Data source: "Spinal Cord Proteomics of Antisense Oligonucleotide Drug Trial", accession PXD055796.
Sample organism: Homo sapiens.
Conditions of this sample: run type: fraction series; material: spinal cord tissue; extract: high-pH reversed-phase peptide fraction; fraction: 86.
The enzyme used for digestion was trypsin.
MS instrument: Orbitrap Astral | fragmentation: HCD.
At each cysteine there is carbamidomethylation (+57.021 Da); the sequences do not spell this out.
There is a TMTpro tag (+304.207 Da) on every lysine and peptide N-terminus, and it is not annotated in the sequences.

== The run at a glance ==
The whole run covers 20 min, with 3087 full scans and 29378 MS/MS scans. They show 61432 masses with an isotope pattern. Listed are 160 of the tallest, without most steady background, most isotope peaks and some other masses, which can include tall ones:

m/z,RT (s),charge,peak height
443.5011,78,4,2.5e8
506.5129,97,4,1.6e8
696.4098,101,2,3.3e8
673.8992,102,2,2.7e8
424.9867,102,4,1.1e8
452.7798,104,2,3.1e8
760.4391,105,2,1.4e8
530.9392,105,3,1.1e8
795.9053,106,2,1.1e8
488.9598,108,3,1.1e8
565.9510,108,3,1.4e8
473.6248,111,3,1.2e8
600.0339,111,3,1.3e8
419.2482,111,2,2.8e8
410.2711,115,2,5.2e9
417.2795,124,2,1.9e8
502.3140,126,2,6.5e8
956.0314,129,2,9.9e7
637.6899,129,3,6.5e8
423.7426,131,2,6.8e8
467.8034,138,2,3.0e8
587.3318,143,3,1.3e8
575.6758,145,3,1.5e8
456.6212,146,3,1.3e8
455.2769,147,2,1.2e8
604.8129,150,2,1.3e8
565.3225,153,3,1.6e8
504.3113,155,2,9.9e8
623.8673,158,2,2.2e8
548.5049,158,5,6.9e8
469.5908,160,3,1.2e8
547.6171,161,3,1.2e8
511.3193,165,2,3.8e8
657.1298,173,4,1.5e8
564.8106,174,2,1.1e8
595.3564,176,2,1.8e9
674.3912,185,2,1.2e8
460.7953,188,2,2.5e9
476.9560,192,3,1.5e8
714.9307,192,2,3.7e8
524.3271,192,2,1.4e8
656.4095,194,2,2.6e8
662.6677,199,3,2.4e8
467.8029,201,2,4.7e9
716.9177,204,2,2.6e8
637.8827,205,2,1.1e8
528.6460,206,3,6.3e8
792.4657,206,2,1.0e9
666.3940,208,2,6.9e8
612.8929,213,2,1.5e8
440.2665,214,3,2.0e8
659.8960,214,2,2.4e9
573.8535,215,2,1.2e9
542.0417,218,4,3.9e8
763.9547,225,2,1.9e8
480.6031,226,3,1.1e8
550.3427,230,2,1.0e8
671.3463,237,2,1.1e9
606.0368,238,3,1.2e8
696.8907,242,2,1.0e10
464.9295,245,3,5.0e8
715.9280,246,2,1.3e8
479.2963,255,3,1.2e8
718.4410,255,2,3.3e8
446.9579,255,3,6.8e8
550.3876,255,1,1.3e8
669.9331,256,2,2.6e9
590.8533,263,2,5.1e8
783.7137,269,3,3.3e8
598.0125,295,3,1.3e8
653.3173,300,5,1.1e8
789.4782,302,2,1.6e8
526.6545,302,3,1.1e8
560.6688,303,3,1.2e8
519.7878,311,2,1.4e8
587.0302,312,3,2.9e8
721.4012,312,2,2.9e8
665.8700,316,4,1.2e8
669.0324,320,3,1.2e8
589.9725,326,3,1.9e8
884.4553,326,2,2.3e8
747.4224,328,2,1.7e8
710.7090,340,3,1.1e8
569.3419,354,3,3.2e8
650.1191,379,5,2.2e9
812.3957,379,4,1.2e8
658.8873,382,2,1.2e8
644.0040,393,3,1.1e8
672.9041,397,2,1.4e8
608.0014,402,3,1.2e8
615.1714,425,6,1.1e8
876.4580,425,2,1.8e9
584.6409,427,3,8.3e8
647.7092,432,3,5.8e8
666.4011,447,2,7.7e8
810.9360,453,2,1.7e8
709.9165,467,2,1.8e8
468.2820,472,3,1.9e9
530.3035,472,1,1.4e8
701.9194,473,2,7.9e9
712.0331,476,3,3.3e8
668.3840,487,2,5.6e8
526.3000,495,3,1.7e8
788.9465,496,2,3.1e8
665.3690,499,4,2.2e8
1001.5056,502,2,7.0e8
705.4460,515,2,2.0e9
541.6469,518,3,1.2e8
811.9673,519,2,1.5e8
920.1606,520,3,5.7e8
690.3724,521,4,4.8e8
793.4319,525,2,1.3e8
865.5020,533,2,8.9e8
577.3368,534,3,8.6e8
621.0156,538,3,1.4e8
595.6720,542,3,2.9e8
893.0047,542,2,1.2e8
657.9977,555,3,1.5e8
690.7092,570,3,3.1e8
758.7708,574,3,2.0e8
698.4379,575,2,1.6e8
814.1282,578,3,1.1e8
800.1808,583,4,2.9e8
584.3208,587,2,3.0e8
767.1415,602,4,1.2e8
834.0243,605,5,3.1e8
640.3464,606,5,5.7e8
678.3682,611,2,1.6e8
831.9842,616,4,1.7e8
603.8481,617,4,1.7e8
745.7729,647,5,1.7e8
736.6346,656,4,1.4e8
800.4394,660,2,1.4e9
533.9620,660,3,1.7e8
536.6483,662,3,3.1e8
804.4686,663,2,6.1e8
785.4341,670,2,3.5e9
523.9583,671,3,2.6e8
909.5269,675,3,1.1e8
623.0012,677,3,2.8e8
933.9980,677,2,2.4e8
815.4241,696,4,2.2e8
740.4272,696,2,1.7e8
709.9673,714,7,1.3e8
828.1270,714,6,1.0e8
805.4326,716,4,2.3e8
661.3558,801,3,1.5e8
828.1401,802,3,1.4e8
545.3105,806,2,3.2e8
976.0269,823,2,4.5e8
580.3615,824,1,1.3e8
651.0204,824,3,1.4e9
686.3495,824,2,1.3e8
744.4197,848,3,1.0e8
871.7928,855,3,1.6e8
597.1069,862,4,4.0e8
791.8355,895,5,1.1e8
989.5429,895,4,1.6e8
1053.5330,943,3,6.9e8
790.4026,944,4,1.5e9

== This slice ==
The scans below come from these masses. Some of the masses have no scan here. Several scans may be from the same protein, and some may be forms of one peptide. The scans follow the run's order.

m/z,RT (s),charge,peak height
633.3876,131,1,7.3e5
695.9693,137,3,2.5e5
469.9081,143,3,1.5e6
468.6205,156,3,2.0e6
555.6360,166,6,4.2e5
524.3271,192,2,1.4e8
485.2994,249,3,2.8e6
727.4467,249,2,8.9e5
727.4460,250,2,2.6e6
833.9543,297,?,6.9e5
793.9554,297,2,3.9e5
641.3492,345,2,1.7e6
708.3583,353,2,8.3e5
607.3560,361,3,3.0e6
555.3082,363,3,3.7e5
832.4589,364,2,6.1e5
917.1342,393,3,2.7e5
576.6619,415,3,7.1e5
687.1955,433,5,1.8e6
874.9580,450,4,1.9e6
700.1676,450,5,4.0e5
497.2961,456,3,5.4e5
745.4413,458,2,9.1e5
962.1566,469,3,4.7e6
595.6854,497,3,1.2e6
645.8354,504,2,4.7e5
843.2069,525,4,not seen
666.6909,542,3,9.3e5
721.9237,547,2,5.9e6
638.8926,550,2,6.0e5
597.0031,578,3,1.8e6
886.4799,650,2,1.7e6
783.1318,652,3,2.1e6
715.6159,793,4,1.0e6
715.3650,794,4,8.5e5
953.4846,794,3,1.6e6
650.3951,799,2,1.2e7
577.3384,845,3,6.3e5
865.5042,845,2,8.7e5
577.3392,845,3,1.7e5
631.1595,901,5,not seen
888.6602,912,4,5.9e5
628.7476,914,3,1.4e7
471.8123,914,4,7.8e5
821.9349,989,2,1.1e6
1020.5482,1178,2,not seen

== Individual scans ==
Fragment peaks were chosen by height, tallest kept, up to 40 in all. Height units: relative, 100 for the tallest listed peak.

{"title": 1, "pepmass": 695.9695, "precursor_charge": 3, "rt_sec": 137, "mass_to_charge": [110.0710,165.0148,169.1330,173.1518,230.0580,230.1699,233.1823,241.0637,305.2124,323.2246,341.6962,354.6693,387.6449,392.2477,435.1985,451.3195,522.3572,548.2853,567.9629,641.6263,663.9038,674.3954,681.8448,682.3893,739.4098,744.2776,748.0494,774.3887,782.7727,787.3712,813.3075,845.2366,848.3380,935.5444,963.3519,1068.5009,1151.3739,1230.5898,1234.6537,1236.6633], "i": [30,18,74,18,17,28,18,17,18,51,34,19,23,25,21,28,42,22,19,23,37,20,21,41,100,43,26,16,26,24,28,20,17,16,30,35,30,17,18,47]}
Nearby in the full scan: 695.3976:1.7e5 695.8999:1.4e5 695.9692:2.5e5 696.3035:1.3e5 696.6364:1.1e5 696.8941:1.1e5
Top candidate: SCCSCCPMGCAK (prob. 0.90)
Ions assigned:
mz,ion
739.41,y4
522.36,y2
682.39,y3
341.70,y3++
451.32,y1
392.25,b1
305.21,tag ion

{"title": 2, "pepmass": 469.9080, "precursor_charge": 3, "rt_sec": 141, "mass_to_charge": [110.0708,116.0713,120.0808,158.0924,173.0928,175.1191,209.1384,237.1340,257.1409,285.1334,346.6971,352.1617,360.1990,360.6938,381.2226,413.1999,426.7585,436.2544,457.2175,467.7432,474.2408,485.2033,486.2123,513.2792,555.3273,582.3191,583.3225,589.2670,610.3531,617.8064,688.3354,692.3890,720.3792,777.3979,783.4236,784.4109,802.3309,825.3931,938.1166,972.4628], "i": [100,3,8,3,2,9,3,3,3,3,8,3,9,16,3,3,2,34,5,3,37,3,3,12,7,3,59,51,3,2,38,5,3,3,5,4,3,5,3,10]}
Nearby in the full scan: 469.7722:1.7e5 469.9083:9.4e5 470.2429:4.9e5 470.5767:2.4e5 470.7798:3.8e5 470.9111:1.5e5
Top candidate: MFHVDNGAGR (prob. 0.99)
Ions assigned:
mz,ion
110.07,immonium H
583.32,b2
589.27,y6
688.34,y7
474.24,y5
436.25,b1
360.69,b3++
972.46,y9
175.12,y1
360.20,y4
120.08,immonium F
555.33,a2
692.39,a3
825.39,y8
457.22,y5-NH3
352.16,internal HVD
720.38,b3
237.13,internal HV
467.74,b5++
257.14,internal FH-CO
285.13,internal FH
413.20,y8++
158.09,y1-NH3
209.14,internal HV-CO

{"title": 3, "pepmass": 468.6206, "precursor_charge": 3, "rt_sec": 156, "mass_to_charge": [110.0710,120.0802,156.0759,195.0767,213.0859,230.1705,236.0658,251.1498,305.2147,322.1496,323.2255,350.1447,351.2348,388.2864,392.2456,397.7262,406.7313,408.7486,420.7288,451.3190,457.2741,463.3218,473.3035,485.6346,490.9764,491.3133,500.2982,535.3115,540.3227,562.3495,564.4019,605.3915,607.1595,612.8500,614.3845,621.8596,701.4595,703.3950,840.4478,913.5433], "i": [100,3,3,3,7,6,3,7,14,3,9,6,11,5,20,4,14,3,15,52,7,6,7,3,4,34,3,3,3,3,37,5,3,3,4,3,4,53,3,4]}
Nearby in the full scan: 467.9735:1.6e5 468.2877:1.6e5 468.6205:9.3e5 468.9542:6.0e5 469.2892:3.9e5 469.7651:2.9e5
Top candidate: SVPDHLK (prob. 0.99)
Ions assigned:
mz,ion
110.07,immonium H
703.40,b4
451.32,y1
564.40,y2
491.31,b2
392.25,b1
420.73,b5++
305.21,tag ion
351.23,y3++
213.09,internal PD
457.27,y5++
473.30,b2-H2O
251.15,internal HL
463.32,a2
350.14,internal PDH
701.46,y3
913.54,y5
840.45,b5
408.75,y4++

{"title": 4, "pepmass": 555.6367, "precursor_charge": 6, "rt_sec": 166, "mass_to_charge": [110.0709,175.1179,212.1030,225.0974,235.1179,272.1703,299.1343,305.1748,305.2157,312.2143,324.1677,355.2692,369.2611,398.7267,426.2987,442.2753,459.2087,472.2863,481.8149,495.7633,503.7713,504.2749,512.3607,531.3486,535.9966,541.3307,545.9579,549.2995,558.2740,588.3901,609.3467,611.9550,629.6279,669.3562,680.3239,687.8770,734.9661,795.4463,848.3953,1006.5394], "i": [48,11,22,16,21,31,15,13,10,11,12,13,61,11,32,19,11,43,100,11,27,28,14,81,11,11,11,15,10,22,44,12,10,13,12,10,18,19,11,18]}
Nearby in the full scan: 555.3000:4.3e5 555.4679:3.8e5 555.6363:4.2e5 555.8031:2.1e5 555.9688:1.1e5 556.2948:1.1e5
Top candidate: KPQVLPHSHVEEDTDPNSVHSIPR as its M+2 isotope (prob. 0.90)
Ions assigned:
mz,ion
481.81,b3++
531.35,b4++
369.26,b1++
110.07,immonium H
609.35,y5
472.29,y4
272.17,y2
504.27,y9++ iso1
503.77,y9++
212.10,internal PN
235.12,internal PH
795.45,y7
1006.54,y9
225.10,internal HS
299.13,internal PNS
305.17,y5++
324.17,internal SHV
459.21,internal PHSH
175.12,y1
558.27,internal PHSHV

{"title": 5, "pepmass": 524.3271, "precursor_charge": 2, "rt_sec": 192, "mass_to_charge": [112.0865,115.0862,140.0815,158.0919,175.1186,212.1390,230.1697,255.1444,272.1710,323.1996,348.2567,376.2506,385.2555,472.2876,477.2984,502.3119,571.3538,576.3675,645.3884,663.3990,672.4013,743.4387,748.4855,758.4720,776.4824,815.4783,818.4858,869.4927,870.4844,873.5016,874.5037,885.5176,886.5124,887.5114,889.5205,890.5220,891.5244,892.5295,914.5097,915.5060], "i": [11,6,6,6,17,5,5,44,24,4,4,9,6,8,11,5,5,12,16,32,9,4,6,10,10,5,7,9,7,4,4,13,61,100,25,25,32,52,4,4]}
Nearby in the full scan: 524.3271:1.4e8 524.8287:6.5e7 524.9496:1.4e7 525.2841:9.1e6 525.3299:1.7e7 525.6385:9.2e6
Top candidate: ATSVLPR (prob. 0.55); ATVSLPR (prob. 0.40)
The peaks leave doubt about the order of one residue pair.
Ions assigned for the leading candidate:
mz,ion
255.14,y2-NH3
663.40,b4
272.17,y2
175.12,y1
645.39,b4-H2O
477.30,b2
112.09,immonium R-NH3
776.48,b5
758.47,b5-H2O
376.25,b1
672.40,y6
385.26,y3
748.49,a5
158.09,y1-NH3
571.35,y5
348.26,a1

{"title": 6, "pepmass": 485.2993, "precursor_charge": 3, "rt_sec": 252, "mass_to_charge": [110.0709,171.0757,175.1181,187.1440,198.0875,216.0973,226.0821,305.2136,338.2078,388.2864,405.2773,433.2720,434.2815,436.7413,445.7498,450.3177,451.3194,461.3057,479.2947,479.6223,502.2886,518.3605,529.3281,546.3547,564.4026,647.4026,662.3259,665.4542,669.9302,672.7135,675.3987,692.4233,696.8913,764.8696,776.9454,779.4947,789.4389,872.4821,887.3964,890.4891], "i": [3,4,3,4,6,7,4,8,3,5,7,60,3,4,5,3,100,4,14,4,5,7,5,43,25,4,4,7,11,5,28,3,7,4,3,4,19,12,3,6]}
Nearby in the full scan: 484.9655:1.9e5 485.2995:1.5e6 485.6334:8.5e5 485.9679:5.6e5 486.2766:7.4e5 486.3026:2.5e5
Top candidate: QIENTLK (prob. 0.99)
Ions assigned:
mz,ion
451.32,y1
433.27,b1
546.35,b2
675.40,b3
564.40,y2
789.44,b4
479.29,parent-H2O+++
872.48,b5-H2O
305.21,tag ion
665.45,y3
216.10,internal NT
518.36,a2
405.28,a1
890.49,b5
198.09,internal NT-H2O
529.33,b2-NH3
779.49,y4
647.40,a3
479.62,parent-NH3+++

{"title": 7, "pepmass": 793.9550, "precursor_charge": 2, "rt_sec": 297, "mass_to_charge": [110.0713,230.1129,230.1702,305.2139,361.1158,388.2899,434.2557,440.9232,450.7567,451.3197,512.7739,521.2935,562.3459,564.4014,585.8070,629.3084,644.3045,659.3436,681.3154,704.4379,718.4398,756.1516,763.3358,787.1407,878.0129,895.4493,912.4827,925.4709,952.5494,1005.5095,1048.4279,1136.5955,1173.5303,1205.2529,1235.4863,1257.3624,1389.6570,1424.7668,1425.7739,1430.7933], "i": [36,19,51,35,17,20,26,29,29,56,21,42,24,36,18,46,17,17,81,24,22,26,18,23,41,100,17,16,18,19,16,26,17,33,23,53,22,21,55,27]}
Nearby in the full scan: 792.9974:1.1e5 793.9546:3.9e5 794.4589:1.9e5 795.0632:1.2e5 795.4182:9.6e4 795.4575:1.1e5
Top candidate: ESCITQLK (prob. 0.99)
Ions assigned:
mz,ion
895.45,b5
681.32,b3
451.32,y1
521.29,b2
564.40,y2
305.21,tag ion
434.26,b1
1136.60,b7
1005.51,b6-H2O

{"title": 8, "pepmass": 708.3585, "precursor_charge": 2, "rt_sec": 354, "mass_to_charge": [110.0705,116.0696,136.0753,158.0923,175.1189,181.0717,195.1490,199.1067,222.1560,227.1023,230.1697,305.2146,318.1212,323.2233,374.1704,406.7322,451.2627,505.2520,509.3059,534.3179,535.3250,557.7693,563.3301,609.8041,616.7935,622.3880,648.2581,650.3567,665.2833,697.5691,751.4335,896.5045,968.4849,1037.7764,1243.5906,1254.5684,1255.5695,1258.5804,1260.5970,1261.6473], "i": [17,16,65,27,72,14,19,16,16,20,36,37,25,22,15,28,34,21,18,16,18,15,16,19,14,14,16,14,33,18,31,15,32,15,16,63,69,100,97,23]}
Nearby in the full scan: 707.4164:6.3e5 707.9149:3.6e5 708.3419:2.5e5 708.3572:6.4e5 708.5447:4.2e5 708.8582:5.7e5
Top candidate: GFLECGICR (prob. 0.99)
Ions assigned:
mz,ion
175.12,y1
305.21,tag ion
665.28,y5
968.48,b6
751.43,b4
158.09,y1-NH3
318.12,y2-NH3
505.25,y4
509.31,b2
648.26,y5-NH3
622.39,b3

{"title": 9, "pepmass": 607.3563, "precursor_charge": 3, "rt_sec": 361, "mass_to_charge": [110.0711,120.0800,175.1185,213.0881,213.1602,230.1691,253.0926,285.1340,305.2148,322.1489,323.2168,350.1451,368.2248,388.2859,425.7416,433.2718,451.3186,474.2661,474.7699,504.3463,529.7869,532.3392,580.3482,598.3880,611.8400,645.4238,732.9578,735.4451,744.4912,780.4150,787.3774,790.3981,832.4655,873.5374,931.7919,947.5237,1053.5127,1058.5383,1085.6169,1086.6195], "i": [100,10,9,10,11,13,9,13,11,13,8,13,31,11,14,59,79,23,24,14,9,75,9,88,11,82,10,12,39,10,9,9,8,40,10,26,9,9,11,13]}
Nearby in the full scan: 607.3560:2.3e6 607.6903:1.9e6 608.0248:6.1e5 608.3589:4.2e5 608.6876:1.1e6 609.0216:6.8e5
Top candidate: QVLVEPDHFK (prob. 0.99)
Ions assigned:
mz,ion
110.07,immonium H
598.39,y2
645.42,b3
451.32,y1
532.34,b2
433.27,b1
873.54,b5
744.49,b4
368.22,y3++
947.52,y5
474.77,y5++ iso1
474.27,y5++
425.74,y4++
504.35,a2
350.15,internal PDH
1086.62,b7 iso1
285.13,internal HF
735.45,y3
305.21,tag ion
1085.62,b7
213.16,internal VL
611.84,b8++
120.08,immonium F
213.09,internal PD
529.79,y6-H2O++
253.09,internal DH
832.47,y4-H2O

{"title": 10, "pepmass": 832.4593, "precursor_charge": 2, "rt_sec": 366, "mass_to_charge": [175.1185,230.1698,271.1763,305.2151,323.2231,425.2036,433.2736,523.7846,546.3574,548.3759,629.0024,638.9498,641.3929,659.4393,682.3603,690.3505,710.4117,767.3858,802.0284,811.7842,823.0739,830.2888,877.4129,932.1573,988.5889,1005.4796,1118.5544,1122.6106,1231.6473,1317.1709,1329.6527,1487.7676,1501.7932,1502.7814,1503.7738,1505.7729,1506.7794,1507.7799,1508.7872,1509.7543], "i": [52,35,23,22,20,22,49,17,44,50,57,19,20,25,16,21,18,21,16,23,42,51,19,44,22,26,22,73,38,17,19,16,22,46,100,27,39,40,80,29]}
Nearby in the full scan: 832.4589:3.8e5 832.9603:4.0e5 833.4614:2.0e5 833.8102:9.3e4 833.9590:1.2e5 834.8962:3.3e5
Top candidate: QLLQGGSEQMLR (prob. 0.99)
Ions assigned:
mz,ion
175.12,y1
433.27,b1
546.36,b2
1231.65,y11
1005.48,y9
659.44,b3
271.18,y2-NH3
988.59,b7
1118.55,y10
305.22,tag ion
877.41,y8

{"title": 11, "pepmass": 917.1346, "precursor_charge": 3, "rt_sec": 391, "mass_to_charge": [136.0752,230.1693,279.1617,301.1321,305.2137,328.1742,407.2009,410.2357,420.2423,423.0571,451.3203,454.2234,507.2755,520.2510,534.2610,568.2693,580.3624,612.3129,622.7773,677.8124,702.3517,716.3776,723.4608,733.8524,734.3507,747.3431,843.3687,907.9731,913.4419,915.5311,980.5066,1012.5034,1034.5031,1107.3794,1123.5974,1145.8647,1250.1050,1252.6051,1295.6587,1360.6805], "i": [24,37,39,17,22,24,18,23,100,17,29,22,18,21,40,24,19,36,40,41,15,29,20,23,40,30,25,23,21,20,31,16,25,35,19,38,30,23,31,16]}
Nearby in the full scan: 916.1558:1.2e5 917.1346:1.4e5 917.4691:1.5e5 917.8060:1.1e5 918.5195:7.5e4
Top candidate: DPDDHTVCHLLFANQTEK as its M+1 isotope (prob. 0.80)
Ions assigned:
mz,ion
420.24,b1
622.78,b8++
747.34,b4
451.32,y1
1034.50,b15++
305.21,tag ion
913.44,b13++
1123.60,y7-H2O
580.36,y2

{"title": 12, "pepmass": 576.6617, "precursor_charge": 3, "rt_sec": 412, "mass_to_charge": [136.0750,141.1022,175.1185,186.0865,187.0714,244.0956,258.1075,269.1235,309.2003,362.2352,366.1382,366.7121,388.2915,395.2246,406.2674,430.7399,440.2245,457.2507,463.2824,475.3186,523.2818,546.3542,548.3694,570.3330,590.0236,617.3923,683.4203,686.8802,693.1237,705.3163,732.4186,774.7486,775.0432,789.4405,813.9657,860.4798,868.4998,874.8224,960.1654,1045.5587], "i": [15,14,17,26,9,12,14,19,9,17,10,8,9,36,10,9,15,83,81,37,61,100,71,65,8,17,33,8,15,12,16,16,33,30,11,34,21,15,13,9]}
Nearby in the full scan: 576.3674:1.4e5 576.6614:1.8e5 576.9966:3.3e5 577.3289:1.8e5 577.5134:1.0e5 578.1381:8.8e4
Top candidate: GIAADGANALLPANR (prob. 0.99)
Ions assigned:
mz,ion
546.35,b3
457.25,y4
570.33,y5
475.32,b2
860.48,b7
683.42,y6
789.44,b6
186.09,internal AN
868.50,y8
175.12,y1
362.24,b1
617.39,b4
732.42,b5
440.22,y4-NH3
258.11,internal AAD
1045.56,b9
187.07,internal AD

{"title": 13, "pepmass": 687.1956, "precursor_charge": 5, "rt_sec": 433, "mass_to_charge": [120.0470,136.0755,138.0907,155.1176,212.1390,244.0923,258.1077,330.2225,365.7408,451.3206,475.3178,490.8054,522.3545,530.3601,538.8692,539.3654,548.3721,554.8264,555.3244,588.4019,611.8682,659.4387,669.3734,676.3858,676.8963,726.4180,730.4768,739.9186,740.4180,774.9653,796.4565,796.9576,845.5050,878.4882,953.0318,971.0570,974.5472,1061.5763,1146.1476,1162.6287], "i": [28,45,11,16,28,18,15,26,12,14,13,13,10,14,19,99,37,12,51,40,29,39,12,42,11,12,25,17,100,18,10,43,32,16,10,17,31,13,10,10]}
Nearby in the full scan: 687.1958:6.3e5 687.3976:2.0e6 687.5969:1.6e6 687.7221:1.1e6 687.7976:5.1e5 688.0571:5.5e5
Top candidate: KNEELEQLYQDQEVPKPK (prob. 0.99)
Ions assigned:
mz,ion
740.42,b7++
539.37,y4++
555.32,b4++
136.08,immonium Y
796.96,b8++
676.39,b6++
548.37,y2
611.87,b5++
774.97,y8++
244.09,internal NE
878.49,b9++
258.11,internal EQ
451.32,y1
530.36,y2-H2O
490.81,b3++

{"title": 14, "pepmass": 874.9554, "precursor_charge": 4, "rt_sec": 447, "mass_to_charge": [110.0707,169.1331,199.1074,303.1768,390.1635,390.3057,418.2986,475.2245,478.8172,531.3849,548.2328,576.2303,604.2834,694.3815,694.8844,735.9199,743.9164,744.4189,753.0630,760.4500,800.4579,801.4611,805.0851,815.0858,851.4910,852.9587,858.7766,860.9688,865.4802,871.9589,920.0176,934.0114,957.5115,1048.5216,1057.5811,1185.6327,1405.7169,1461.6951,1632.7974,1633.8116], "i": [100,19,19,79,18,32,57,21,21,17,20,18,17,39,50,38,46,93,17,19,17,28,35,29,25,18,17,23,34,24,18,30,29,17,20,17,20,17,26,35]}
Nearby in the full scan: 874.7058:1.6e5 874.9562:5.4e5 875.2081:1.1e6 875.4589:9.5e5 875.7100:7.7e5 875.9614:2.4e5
Top candidate: KFACNGTVIEHPEYGEVIQLQGDQR (prob. 0.90)
Ions assigned:
mz,ion
110.07,immonium H
303.18,y2
694.88,b7++ iso1
743.92,b8++
694.38,b7++
957.51,y8
475.22,y4
1405.72,y12
576.23,internal PEYGE
390.16,internal PEY
800.46,b9++
1185.63,y10

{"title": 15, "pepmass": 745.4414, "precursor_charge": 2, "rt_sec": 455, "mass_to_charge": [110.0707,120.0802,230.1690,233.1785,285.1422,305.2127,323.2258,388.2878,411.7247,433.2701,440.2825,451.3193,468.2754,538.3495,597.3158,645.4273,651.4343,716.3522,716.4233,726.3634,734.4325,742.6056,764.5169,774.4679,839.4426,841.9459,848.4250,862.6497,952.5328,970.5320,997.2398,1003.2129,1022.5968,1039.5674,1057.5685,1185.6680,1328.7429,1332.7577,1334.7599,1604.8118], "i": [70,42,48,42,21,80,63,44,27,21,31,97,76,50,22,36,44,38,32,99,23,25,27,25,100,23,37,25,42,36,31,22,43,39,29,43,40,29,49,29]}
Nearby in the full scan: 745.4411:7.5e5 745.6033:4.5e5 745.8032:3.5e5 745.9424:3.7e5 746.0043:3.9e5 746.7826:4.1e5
Top candidate: YEELLSK (prob. 0.99)
Ions assigned:
mz,ion
839.44,b4
726.36,b3
451.32,y1
305.21,tag ion
468.28,b1
538.35,y2
651.43,y3
1022.60,y6
952.53,b5
1039.57,b6
440.28,a1
764.52,y4
597.32,b2

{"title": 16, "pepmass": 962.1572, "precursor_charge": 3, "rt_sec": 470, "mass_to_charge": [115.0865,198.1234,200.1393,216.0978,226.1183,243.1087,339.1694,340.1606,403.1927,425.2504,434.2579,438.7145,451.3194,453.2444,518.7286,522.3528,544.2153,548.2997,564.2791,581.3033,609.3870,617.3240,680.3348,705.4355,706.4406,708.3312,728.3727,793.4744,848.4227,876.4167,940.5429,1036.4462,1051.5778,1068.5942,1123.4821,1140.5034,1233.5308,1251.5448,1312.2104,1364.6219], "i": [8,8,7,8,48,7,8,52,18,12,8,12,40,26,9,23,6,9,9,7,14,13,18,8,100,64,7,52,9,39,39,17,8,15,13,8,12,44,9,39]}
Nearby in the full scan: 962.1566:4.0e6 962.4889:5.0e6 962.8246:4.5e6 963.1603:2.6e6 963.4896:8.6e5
Top candidate: ENCPACSQLPQNIQFSPSAK (prob. 0.99)
Ions assigned:
mz,ion
706.44,y4
708.33,b3
793.47,y5
340.16,internal PQN
226.12,internal PQ
1251.54,b8
451.32,y1
1364.62,b9
940.54,y6
876.42,b5
453.24,internal LPQN
522.35,y2
680.33,a3
1036.45,b6
1068.59,y7
609.39,y3
1123.48,b7
1233.53,b8-H2O
548.30,b2
848.42,a5
198.12,internal PQ-CO
216.10,internal SQ
1051.58,y7-NH3
434.26,b1
243.11,internal QN
728.37,internal PQNIQF
581.30,internal PQNIQ
544.22,internal PACSQ

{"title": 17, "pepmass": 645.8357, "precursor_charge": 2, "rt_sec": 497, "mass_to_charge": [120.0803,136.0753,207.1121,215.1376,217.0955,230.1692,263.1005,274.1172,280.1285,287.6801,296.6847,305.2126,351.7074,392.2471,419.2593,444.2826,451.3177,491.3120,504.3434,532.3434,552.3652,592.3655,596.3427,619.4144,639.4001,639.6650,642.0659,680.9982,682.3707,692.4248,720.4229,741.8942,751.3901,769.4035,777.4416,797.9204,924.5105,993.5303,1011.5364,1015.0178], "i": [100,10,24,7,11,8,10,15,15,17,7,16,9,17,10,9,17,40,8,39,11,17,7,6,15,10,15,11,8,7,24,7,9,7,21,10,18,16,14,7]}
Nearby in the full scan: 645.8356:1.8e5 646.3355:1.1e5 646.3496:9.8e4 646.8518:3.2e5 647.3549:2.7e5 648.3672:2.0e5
Top candidate: SVTQGFSFN (prob. 0.99)
Ions assigned:
mz,ion
120.08,immonium F
491.31,b2
720.42,b4
777.44,b5
924.51,b6
592.37,b3
392.25,b1
993.53,b7-H2O
305.21,tag ion
280.13,y2
1011.54,b7
263.10,y2-NH3
692.42,a4

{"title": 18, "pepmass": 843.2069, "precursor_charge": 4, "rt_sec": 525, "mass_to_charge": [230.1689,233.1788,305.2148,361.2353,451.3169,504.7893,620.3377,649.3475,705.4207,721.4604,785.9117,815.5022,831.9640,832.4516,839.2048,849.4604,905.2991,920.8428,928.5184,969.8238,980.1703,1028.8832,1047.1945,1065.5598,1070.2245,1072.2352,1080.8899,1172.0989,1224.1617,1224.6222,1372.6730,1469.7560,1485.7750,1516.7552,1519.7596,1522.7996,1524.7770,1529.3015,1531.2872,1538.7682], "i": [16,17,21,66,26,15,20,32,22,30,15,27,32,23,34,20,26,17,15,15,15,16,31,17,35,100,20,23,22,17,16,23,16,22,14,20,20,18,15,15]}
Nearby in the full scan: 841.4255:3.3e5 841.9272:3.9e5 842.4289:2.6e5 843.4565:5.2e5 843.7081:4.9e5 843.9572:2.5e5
Top candidate: NTEISFKLGQEFEETTADNRK (prob. 0.90)
Ions assigned:
mz,ion
361.24,y3++
649.35,b3
721.46,y3
451.32,y1
305.21,tag ion
849.46,b5
928.52,b11++
504.79,y6++

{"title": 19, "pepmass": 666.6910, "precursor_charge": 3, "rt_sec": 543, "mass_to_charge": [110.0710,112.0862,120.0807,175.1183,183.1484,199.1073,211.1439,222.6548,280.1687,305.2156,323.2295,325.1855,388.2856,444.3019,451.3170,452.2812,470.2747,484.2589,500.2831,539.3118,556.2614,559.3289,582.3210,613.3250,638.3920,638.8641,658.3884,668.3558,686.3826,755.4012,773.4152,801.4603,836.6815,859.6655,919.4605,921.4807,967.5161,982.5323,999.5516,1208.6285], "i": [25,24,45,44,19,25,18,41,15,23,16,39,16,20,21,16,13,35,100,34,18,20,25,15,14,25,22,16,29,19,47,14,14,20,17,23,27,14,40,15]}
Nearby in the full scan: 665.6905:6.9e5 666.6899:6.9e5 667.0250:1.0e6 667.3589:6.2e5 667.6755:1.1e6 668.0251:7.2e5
Top candidate: FSFSPEPTLEDIRR (prob. 0.99)
Ions assigned:
mz,ion
500.28,y8++
773.42,b4
120.08,immonium F
175.12,y1
222.65,y3++
999.55,y8
539.31,b2
686.38,b3
199.11,internal PT
112.09,immonium R-NH3
305.22,tag ion
658.39,a3
559.33,y4
444.30,y3
755.40,b4-H2O
556.26,internal PTLED
452.28,b1
280.17,y4++
613.33,y10++
1208.63,y10-NH3
982.53,y8-NH3
801.46,y6

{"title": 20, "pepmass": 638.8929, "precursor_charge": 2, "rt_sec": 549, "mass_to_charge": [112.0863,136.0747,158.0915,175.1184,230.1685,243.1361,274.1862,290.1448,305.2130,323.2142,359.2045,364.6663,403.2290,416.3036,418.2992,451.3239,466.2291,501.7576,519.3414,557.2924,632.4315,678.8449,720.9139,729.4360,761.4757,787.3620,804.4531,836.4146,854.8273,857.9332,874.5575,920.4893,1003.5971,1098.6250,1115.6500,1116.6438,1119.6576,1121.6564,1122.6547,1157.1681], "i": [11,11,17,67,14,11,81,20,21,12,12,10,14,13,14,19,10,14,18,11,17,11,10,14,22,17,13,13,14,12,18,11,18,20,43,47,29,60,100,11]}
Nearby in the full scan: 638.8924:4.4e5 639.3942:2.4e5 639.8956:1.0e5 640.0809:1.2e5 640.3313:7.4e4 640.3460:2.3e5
Top candidate: LTIELEVR (prob. 0.99)
Ions assigned:
mz,ion
274.19,y2
175.12,y1
761.48,b4
305.21,tag ion
519.34,b2
1003.60,b6
874.56,b5
158.09,y1-NH3
632.43,b3
418.30,b1
403.23,y3
112.09,immonium R-NH3

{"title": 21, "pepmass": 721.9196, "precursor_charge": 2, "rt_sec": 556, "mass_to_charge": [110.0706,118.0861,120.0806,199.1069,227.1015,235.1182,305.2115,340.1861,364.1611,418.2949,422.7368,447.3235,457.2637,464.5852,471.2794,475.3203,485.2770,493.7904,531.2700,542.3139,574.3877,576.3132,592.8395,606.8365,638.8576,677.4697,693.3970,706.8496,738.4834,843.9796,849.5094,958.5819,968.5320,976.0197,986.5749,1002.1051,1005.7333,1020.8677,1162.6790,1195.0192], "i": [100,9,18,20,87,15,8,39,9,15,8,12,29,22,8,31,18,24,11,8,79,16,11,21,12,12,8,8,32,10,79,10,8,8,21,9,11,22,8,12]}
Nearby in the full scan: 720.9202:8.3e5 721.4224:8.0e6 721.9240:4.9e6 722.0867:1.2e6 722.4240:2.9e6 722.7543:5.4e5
Top candidate: GIVFQHPEIV (prob. 0.99)
Ions assigned:
mz,ion
110.07,immonium H
227.10,internal PE
849.51,b5
574.39,b3
340.19,internal PEI
475.32,b2
457.26,y4
493.79,b6++
606.84,b8++
986.57,b6
199.11,internal PE-CO
120.08,immonium F
485.28,b6-NH3++
576.31,y5-H2O
235.12,internal HP
447.32,a2
958.58,a6
118.09,y1
364.16,internal HPE
542.31,b7++
305.21,tag ion

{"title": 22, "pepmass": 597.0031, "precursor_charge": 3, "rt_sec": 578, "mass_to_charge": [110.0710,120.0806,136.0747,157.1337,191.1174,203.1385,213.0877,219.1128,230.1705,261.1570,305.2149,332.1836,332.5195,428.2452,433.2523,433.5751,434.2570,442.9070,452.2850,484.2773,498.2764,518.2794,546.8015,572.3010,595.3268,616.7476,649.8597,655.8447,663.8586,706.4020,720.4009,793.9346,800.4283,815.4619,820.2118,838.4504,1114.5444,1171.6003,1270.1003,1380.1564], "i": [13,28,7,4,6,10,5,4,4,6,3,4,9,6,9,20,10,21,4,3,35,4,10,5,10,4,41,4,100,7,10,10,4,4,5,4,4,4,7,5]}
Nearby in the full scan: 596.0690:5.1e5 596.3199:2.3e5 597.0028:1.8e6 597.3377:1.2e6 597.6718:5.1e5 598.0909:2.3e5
Top candidate: ELYERPPHLFAI (prob. 0.99)
Ions assigned:
mz,ion
663.86,b8++
498.28,b5++
120.08,immonium F
110.07,immonium H
720.40,b9++
203.14,y2
793.93,b10++
434.26,b1
546.80,b6++
595.33,b7++
136.07,immonium Y
191.12,internal FA-CO
261.16,internal LF
219.11,internal FA
305.21,tag ion

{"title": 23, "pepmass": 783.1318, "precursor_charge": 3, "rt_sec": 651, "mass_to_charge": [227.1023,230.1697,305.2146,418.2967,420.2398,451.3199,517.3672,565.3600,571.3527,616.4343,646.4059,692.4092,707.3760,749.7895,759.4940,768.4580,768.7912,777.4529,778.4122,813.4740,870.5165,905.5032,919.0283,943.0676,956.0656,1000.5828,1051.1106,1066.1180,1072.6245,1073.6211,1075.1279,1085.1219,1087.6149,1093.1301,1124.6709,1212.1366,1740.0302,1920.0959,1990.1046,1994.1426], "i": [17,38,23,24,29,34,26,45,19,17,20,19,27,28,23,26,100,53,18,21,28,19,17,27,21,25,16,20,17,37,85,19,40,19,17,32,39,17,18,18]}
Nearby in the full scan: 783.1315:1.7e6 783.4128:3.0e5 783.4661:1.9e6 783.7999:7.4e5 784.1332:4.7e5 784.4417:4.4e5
Top candidate: DILLRPELEELRN[Deamidated]K (prob. 0.75); DILLRPELEELRNK as its M+1 isotope (prob. 0.15)
The extra dalton could be deamidation or an isotope peak.
Ions assigned for the leading candidate:
mz,ion
777.45,parent-NH3+++
451.32,y1
420.24,b1
759.49,b4
305.21,tag ion
956.07,y13-NH3++
813.47,b11++
646.41,b3
571.35,b7++
692.41,b9++
1124.67,b7-NH3

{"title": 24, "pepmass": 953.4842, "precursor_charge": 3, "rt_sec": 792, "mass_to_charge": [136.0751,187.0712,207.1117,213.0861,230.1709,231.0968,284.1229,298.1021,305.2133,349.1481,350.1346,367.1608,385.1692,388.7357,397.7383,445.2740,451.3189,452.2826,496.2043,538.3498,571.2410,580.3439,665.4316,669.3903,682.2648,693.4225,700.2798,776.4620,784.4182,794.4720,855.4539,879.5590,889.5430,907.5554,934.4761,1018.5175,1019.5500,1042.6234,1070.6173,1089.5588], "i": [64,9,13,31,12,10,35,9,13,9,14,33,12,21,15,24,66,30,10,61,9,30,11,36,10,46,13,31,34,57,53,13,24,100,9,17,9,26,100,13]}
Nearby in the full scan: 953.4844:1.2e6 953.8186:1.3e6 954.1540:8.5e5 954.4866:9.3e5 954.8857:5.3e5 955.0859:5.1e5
Top candidate: FQLTLYPDATEGEAYADMSK (prob. 0.99)
Ions assigned:
mz,ion
1070.62,b6
907.56,b5
451.32,y1
136.08,immonium Y
538.35,y2
794.47,b4
855.45,y5
693.42,b3
669.39,y3
284.12,internal PDA
784.42,y4
213.09,internal PD
776.46,b4-H2O
452.28,b1
580.34,b2
1042.62,a6
889.54,b5-H2O
1018.52,y6
350.13,internal YAD
305.21,tag ion
879.56,a5
1089.56,y7
385.17,internal PDAT
665.43,a3
231.10,internal TE
187.07,internal DA

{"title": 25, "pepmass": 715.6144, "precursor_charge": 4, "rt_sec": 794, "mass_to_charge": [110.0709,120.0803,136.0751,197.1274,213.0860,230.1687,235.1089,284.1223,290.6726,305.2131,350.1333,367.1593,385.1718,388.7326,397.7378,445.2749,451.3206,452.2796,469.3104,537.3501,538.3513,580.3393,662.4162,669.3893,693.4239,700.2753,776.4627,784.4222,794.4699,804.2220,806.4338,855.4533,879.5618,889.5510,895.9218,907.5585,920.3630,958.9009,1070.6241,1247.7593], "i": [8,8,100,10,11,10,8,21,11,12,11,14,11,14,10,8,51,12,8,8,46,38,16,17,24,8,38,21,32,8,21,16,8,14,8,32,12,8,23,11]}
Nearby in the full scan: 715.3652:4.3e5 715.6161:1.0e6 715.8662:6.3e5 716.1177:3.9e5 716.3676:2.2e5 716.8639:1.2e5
Top candidate: FQLTLYPDATEGEAYADMSK as its M+1 isotope (prob. 0.99)
Ions assigned:
mz,ion
136.08,immonium Y
451.32,y1
538.35,y2
776.46,b4-H2O
580.34,b2
794.47,b4
907.56,b5
693.42,b3
1070.62,b6
284.12,internal PDA
784.42,y4
669.39,y3
855.45,y5
889.55,b5-H2O
452.28,b1
305.21,tag ion
213.09,internal PD
350.13,internal YAD
385.17,internal PDAT
879.56,a5
235.11,internal AY
120.08,immonium F

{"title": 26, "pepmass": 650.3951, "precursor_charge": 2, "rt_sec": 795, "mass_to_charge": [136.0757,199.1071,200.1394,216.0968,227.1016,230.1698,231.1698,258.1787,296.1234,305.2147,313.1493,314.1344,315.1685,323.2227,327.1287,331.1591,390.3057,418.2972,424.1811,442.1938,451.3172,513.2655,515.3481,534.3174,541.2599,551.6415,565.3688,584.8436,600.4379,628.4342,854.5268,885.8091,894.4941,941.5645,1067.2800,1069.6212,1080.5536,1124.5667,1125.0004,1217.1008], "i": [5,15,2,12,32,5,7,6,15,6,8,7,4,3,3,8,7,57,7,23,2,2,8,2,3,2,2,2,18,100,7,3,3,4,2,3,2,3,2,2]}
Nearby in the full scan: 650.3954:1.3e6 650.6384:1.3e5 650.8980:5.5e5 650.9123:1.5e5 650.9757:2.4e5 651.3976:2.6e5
Top candidate: LPIPESQVI (prob. 0.99)
Ions assigned:
mz,ion
628.43,b3
418.30,b1
227.10,internal PE
442.19,internal PESQ
600.44,a3
199.11,internal PE-CO
296.12,internal PES-H2O
216.10,internal SQ
515.35,b2
231.17,y2
314.13,internal PES
854.53,b5
390.31,a1
305.21,tag ion
941.56,b6
1069.62,b7
541.26,internal PESQV

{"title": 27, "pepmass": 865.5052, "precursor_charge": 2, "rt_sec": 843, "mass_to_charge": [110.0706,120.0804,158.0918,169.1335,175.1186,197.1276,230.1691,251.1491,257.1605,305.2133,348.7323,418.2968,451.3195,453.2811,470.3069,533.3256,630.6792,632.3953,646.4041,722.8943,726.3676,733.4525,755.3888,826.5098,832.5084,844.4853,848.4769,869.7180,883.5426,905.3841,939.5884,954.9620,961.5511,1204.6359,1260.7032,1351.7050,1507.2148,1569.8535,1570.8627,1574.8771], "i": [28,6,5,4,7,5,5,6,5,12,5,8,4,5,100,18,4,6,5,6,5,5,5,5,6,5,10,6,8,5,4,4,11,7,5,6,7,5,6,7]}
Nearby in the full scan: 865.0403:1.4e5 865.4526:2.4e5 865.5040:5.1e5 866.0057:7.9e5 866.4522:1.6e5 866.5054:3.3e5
Top candidate: LDVTDLLADPVVR (prob. 0.99)
Ions assigned:
mz,ion
470.31,y4
533.33,b2
305.21,tag ion
961.55,b6
848.48,b5
418.30,b1
175.12,y1
632.40,b3
1260.70,b9
453.28,y4-NH3
257.16,y2-NH3
197.13,internal PV
733.45,b4
158.09,y1-NH3
169.13,internal PV-CO

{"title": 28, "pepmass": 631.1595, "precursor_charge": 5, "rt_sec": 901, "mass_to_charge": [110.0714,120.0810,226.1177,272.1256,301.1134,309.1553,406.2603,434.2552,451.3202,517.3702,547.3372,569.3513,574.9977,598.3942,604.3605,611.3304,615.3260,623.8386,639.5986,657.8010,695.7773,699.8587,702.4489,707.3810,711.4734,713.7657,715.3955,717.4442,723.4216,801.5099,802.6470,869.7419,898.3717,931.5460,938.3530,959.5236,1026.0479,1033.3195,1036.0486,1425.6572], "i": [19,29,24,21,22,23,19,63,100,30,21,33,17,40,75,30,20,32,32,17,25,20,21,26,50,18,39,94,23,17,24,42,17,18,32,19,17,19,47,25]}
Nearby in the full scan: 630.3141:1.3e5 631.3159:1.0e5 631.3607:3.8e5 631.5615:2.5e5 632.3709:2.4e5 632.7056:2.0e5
Top candidate: ELGLVDGQELAVADVTTPQTVLFK (prob. 0.90)
Ions assigned:
mz,ion
451.32,y1
717.44,b4
604.36,b3
434.26,b1
711.47,y3
598.39,y2
120.08,immonium F
226.12,internal PQ
301.11,internal DGQ
272.13,internal VDG
547.34,b2
406.26,a1
931.55,b6

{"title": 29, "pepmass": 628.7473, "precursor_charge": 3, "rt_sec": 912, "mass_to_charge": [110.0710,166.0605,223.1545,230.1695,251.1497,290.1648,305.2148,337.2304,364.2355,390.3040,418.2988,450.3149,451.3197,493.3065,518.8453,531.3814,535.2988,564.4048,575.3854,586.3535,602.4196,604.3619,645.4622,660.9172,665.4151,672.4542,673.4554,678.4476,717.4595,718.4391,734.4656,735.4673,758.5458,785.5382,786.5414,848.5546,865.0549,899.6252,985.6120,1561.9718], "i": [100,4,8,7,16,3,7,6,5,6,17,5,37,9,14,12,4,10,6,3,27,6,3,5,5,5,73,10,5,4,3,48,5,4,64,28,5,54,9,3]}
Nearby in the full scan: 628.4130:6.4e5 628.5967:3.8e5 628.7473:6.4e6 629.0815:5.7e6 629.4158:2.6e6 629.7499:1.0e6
Top candidate: ILAAILHLGNLK (prob. 0.99)
Ions assigned:
mz,ion
110.07,immonium H
673.46,b4
786.54,b5
899.63,b6
735.47,y4
451.32,y1
848.55,y5
602.42,b3
418.30,b1
251.15,internal LH
518.85,b7++
531.38,b2
564.40,y2
678.45,y3
985.61,y6
493.31,y6++
223.15,internal LH-CO
305.21,tag ion
390.30,a1
575.39,b8++
364.24,internal ILH
758.55,a5
717.46,b11++
660.92,b10++
718.44,y4-NH3
645.46,a4

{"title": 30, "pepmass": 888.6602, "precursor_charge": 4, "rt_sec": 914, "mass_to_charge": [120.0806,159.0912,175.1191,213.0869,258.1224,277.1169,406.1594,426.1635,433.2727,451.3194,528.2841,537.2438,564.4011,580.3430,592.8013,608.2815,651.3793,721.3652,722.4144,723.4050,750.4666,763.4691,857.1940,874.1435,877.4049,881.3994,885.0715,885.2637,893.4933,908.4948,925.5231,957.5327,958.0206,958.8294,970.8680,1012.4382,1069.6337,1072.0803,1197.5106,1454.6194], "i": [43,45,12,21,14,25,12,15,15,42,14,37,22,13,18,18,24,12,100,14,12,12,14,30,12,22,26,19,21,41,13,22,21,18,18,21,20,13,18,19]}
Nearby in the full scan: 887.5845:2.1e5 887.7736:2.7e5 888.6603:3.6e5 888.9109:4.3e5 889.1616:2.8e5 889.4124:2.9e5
Top candidate: QFAAWFEEAVQCPDIGEANAMCLATCTR as its M+1 isotope (prob. 0.90)
Ions assigned:
mz,ion
722.41,b4
159.09,immonium W
120.08,immonium F
908.49,b5
537.24,y4
277.12,internal FE
651.38,b3
881.40,y7
213.09,internal PD
1012.44,y8
1454.62,y13
608.28,y5
1197.51,y10
433.27,b1
258.12,internal AW
580.34,b2
406.16,internal FEE
721.37,y6
175.12,y1

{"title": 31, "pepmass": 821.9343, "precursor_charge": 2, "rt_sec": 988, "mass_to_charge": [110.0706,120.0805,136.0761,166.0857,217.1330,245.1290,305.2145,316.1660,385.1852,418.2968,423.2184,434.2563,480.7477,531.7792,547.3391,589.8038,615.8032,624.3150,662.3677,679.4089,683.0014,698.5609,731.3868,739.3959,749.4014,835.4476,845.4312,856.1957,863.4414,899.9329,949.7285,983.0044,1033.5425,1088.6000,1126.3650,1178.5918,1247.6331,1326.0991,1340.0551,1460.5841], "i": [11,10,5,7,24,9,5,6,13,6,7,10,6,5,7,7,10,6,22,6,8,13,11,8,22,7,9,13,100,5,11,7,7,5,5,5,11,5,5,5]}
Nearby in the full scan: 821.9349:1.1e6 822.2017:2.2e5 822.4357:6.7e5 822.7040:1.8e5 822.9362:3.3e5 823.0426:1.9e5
Top candidate: ELDSNPFASLVF (prob. 0.99)
Ions assigned:
mz,ion
863.44,b5
217.13,internal PF-CO
749.40,b4
662.37,b3
1247.63,b9-H2O
731.39,b4-H2O
434.26,b1
120.08,immonium F
845.43,b5-H2O
245.13,internal PF
835.45,a5
547.34,b2
166.09,y1
316.17,internal PFA
1178.59,b8
305.21,tag ion

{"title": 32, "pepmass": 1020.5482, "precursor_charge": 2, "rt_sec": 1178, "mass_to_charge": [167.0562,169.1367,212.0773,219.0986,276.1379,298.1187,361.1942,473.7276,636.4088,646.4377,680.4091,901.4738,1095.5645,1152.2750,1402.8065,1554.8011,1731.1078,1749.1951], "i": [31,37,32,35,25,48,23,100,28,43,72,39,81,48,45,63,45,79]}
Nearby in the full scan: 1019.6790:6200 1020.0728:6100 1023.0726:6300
Top candidate: no peptide assigned

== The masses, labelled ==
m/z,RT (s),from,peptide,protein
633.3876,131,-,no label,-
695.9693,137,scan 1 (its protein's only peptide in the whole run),SCCSCCPMGCAK,MT1L (rests on one peptide)
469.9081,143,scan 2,MFHVDNGAGR,LAMA2
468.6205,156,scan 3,SVPDHLK,VPS13C
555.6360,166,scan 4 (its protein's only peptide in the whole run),KPQVLPHSHVEEDTDPNSVHSIPR as its M+2 isotope,FBLN2 (rests on one peptide)
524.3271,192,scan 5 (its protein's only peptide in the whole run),ATSVLPR (uncertain),"SPATA7, if the peptide is right (rests on one peptide)"
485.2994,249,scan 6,QIENTLK,LAMA2
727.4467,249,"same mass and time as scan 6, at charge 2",QIENTLK,LAMA2
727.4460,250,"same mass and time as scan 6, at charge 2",QIENTLK,LAMA2
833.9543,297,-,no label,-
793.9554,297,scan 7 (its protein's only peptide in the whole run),ESCITQLK,GOLGA4 (rests on one peptide)
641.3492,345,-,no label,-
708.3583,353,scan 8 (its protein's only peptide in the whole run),GFLECGICR,ITGB2 (rests on one peptide)
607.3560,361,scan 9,QVLVEPDHFK,LGALS3
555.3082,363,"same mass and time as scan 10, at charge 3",QLLQGGSEQMLR,MYO1D
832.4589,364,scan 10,QLLQGGSEQMLR,MYO1D
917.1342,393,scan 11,DPDDHTVCHLLFANQTEK as its M+1 isotope (uncertain),"CYB5R3, if the peptide is right"
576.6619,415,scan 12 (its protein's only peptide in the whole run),GIAADGANALLPANR,RPAP3 (rests on one peptide)
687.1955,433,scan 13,KNEELEQLYQDQEVPKPK,PNPO
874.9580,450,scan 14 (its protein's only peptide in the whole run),KFACNGTVIEHPEYGEVIQLQGDQR,EIF1B (or a close relative) (rests on one peptide)
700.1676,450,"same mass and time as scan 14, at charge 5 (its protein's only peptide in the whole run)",KFACNGTVIEHPEYGEVIQLQGDQR,EIF1B (or a close relative) (rests on one peptide)
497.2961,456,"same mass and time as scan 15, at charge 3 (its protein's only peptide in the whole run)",YEELLSK,CDR2L (rests on one peptide)
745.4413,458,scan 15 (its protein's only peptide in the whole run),YEELLSK,CDR2L (rests on one peptide)
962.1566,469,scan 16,ENCPACSQLPQNIQFSPSAK,UBA3
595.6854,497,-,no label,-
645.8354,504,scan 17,SVTQGFSFN,SEPTIN8
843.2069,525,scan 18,NTEISFKLGQEFEETTADNRK,PMP2
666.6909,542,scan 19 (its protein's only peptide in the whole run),FSFSPEPTLEDIRR,DCTPP1 (rests on one peptide)
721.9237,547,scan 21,GIVFQHPEIV,LAMA2
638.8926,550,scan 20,LTIELEVR,LAMA2
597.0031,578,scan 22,ELYERPPHLFAI,MYO1D
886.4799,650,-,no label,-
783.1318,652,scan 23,DILLRPELEELRN[Deamidated]K (uncertain),CYB5R3
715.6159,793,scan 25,FQLTLYPDATEGEAYADMSK as its M+1 isotope,VPS13C
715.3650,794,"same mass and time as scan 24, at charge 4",FQLTLYPDATEGEAYADMSK,VPS13C
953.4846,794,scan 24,FQLTLYPDATEGEAYADMSK,VPS13C
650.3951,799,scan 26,LPIPESQVI,PGLS
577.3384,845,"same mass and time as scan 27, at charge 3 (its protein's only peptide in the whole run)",LDVTDLLADPVVR,SCD5 (rests on one peptide)
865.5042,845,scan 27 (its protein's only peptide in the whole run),LDVTDLLADPVVR,SCD5 (rests on one peptide)
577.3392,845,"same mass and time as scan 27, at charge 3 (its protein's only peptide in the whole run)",LDVTDLLADPVVR,SCD5 (rests on one peptide)
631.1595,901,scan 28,ELGLVDGQELAVADVTTPQTVLFK,UBA3
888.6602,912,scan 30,QFAAWFEEAVQCPDIGEANAMCLATCTR as its M+1 isotope,PNPO
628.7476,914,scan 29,ILAAILHLGNLK,MYO1D
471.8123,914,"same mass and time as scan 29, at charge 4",ILAAILHLGNLK,MYO1D
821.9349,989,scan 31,ELDSNPFASLVF,PNPO
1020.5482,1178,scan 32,no label,-

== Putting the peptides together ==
- Scans 2, 6, 20 and 21: 4 peptides of Laminin subunit alpha-2 (LAMA2, P24043). These scans cover residues 1209-1218, 1827-1833, 2787-2794 and 2998-3007 of its 3122 residues.
- Scans 3, 24 and 25: 2 peptides of Intermembrane lipid transfer protein VPS13C (VPS13C, Q709C8). These scans cover residues 1672-1691 and 1912-1918 of its 3753 residues.
- Scans 10, 22 and 29: 3 peptides of Unconventional myosin-Id (MYO1D, O94832). These scans cover residues 70-81, 206-217 and 270-281 of its 1006 residues.
- Scans 13, 30 and 31: 3 peptides of Pyridoxine-5'-phosphate oxidase (PNPO, Q9NVS9). These scans cover residues 61-88, 120-131 and 187-204 of its 261 residues.
- Scans 16 and 28: 2 peptides of NEDD8-activating enzyme E1 catalytic subunit (UBA3, Q8TBC4). These scans cover residues 362-381 and 435-458 of its 463 residues.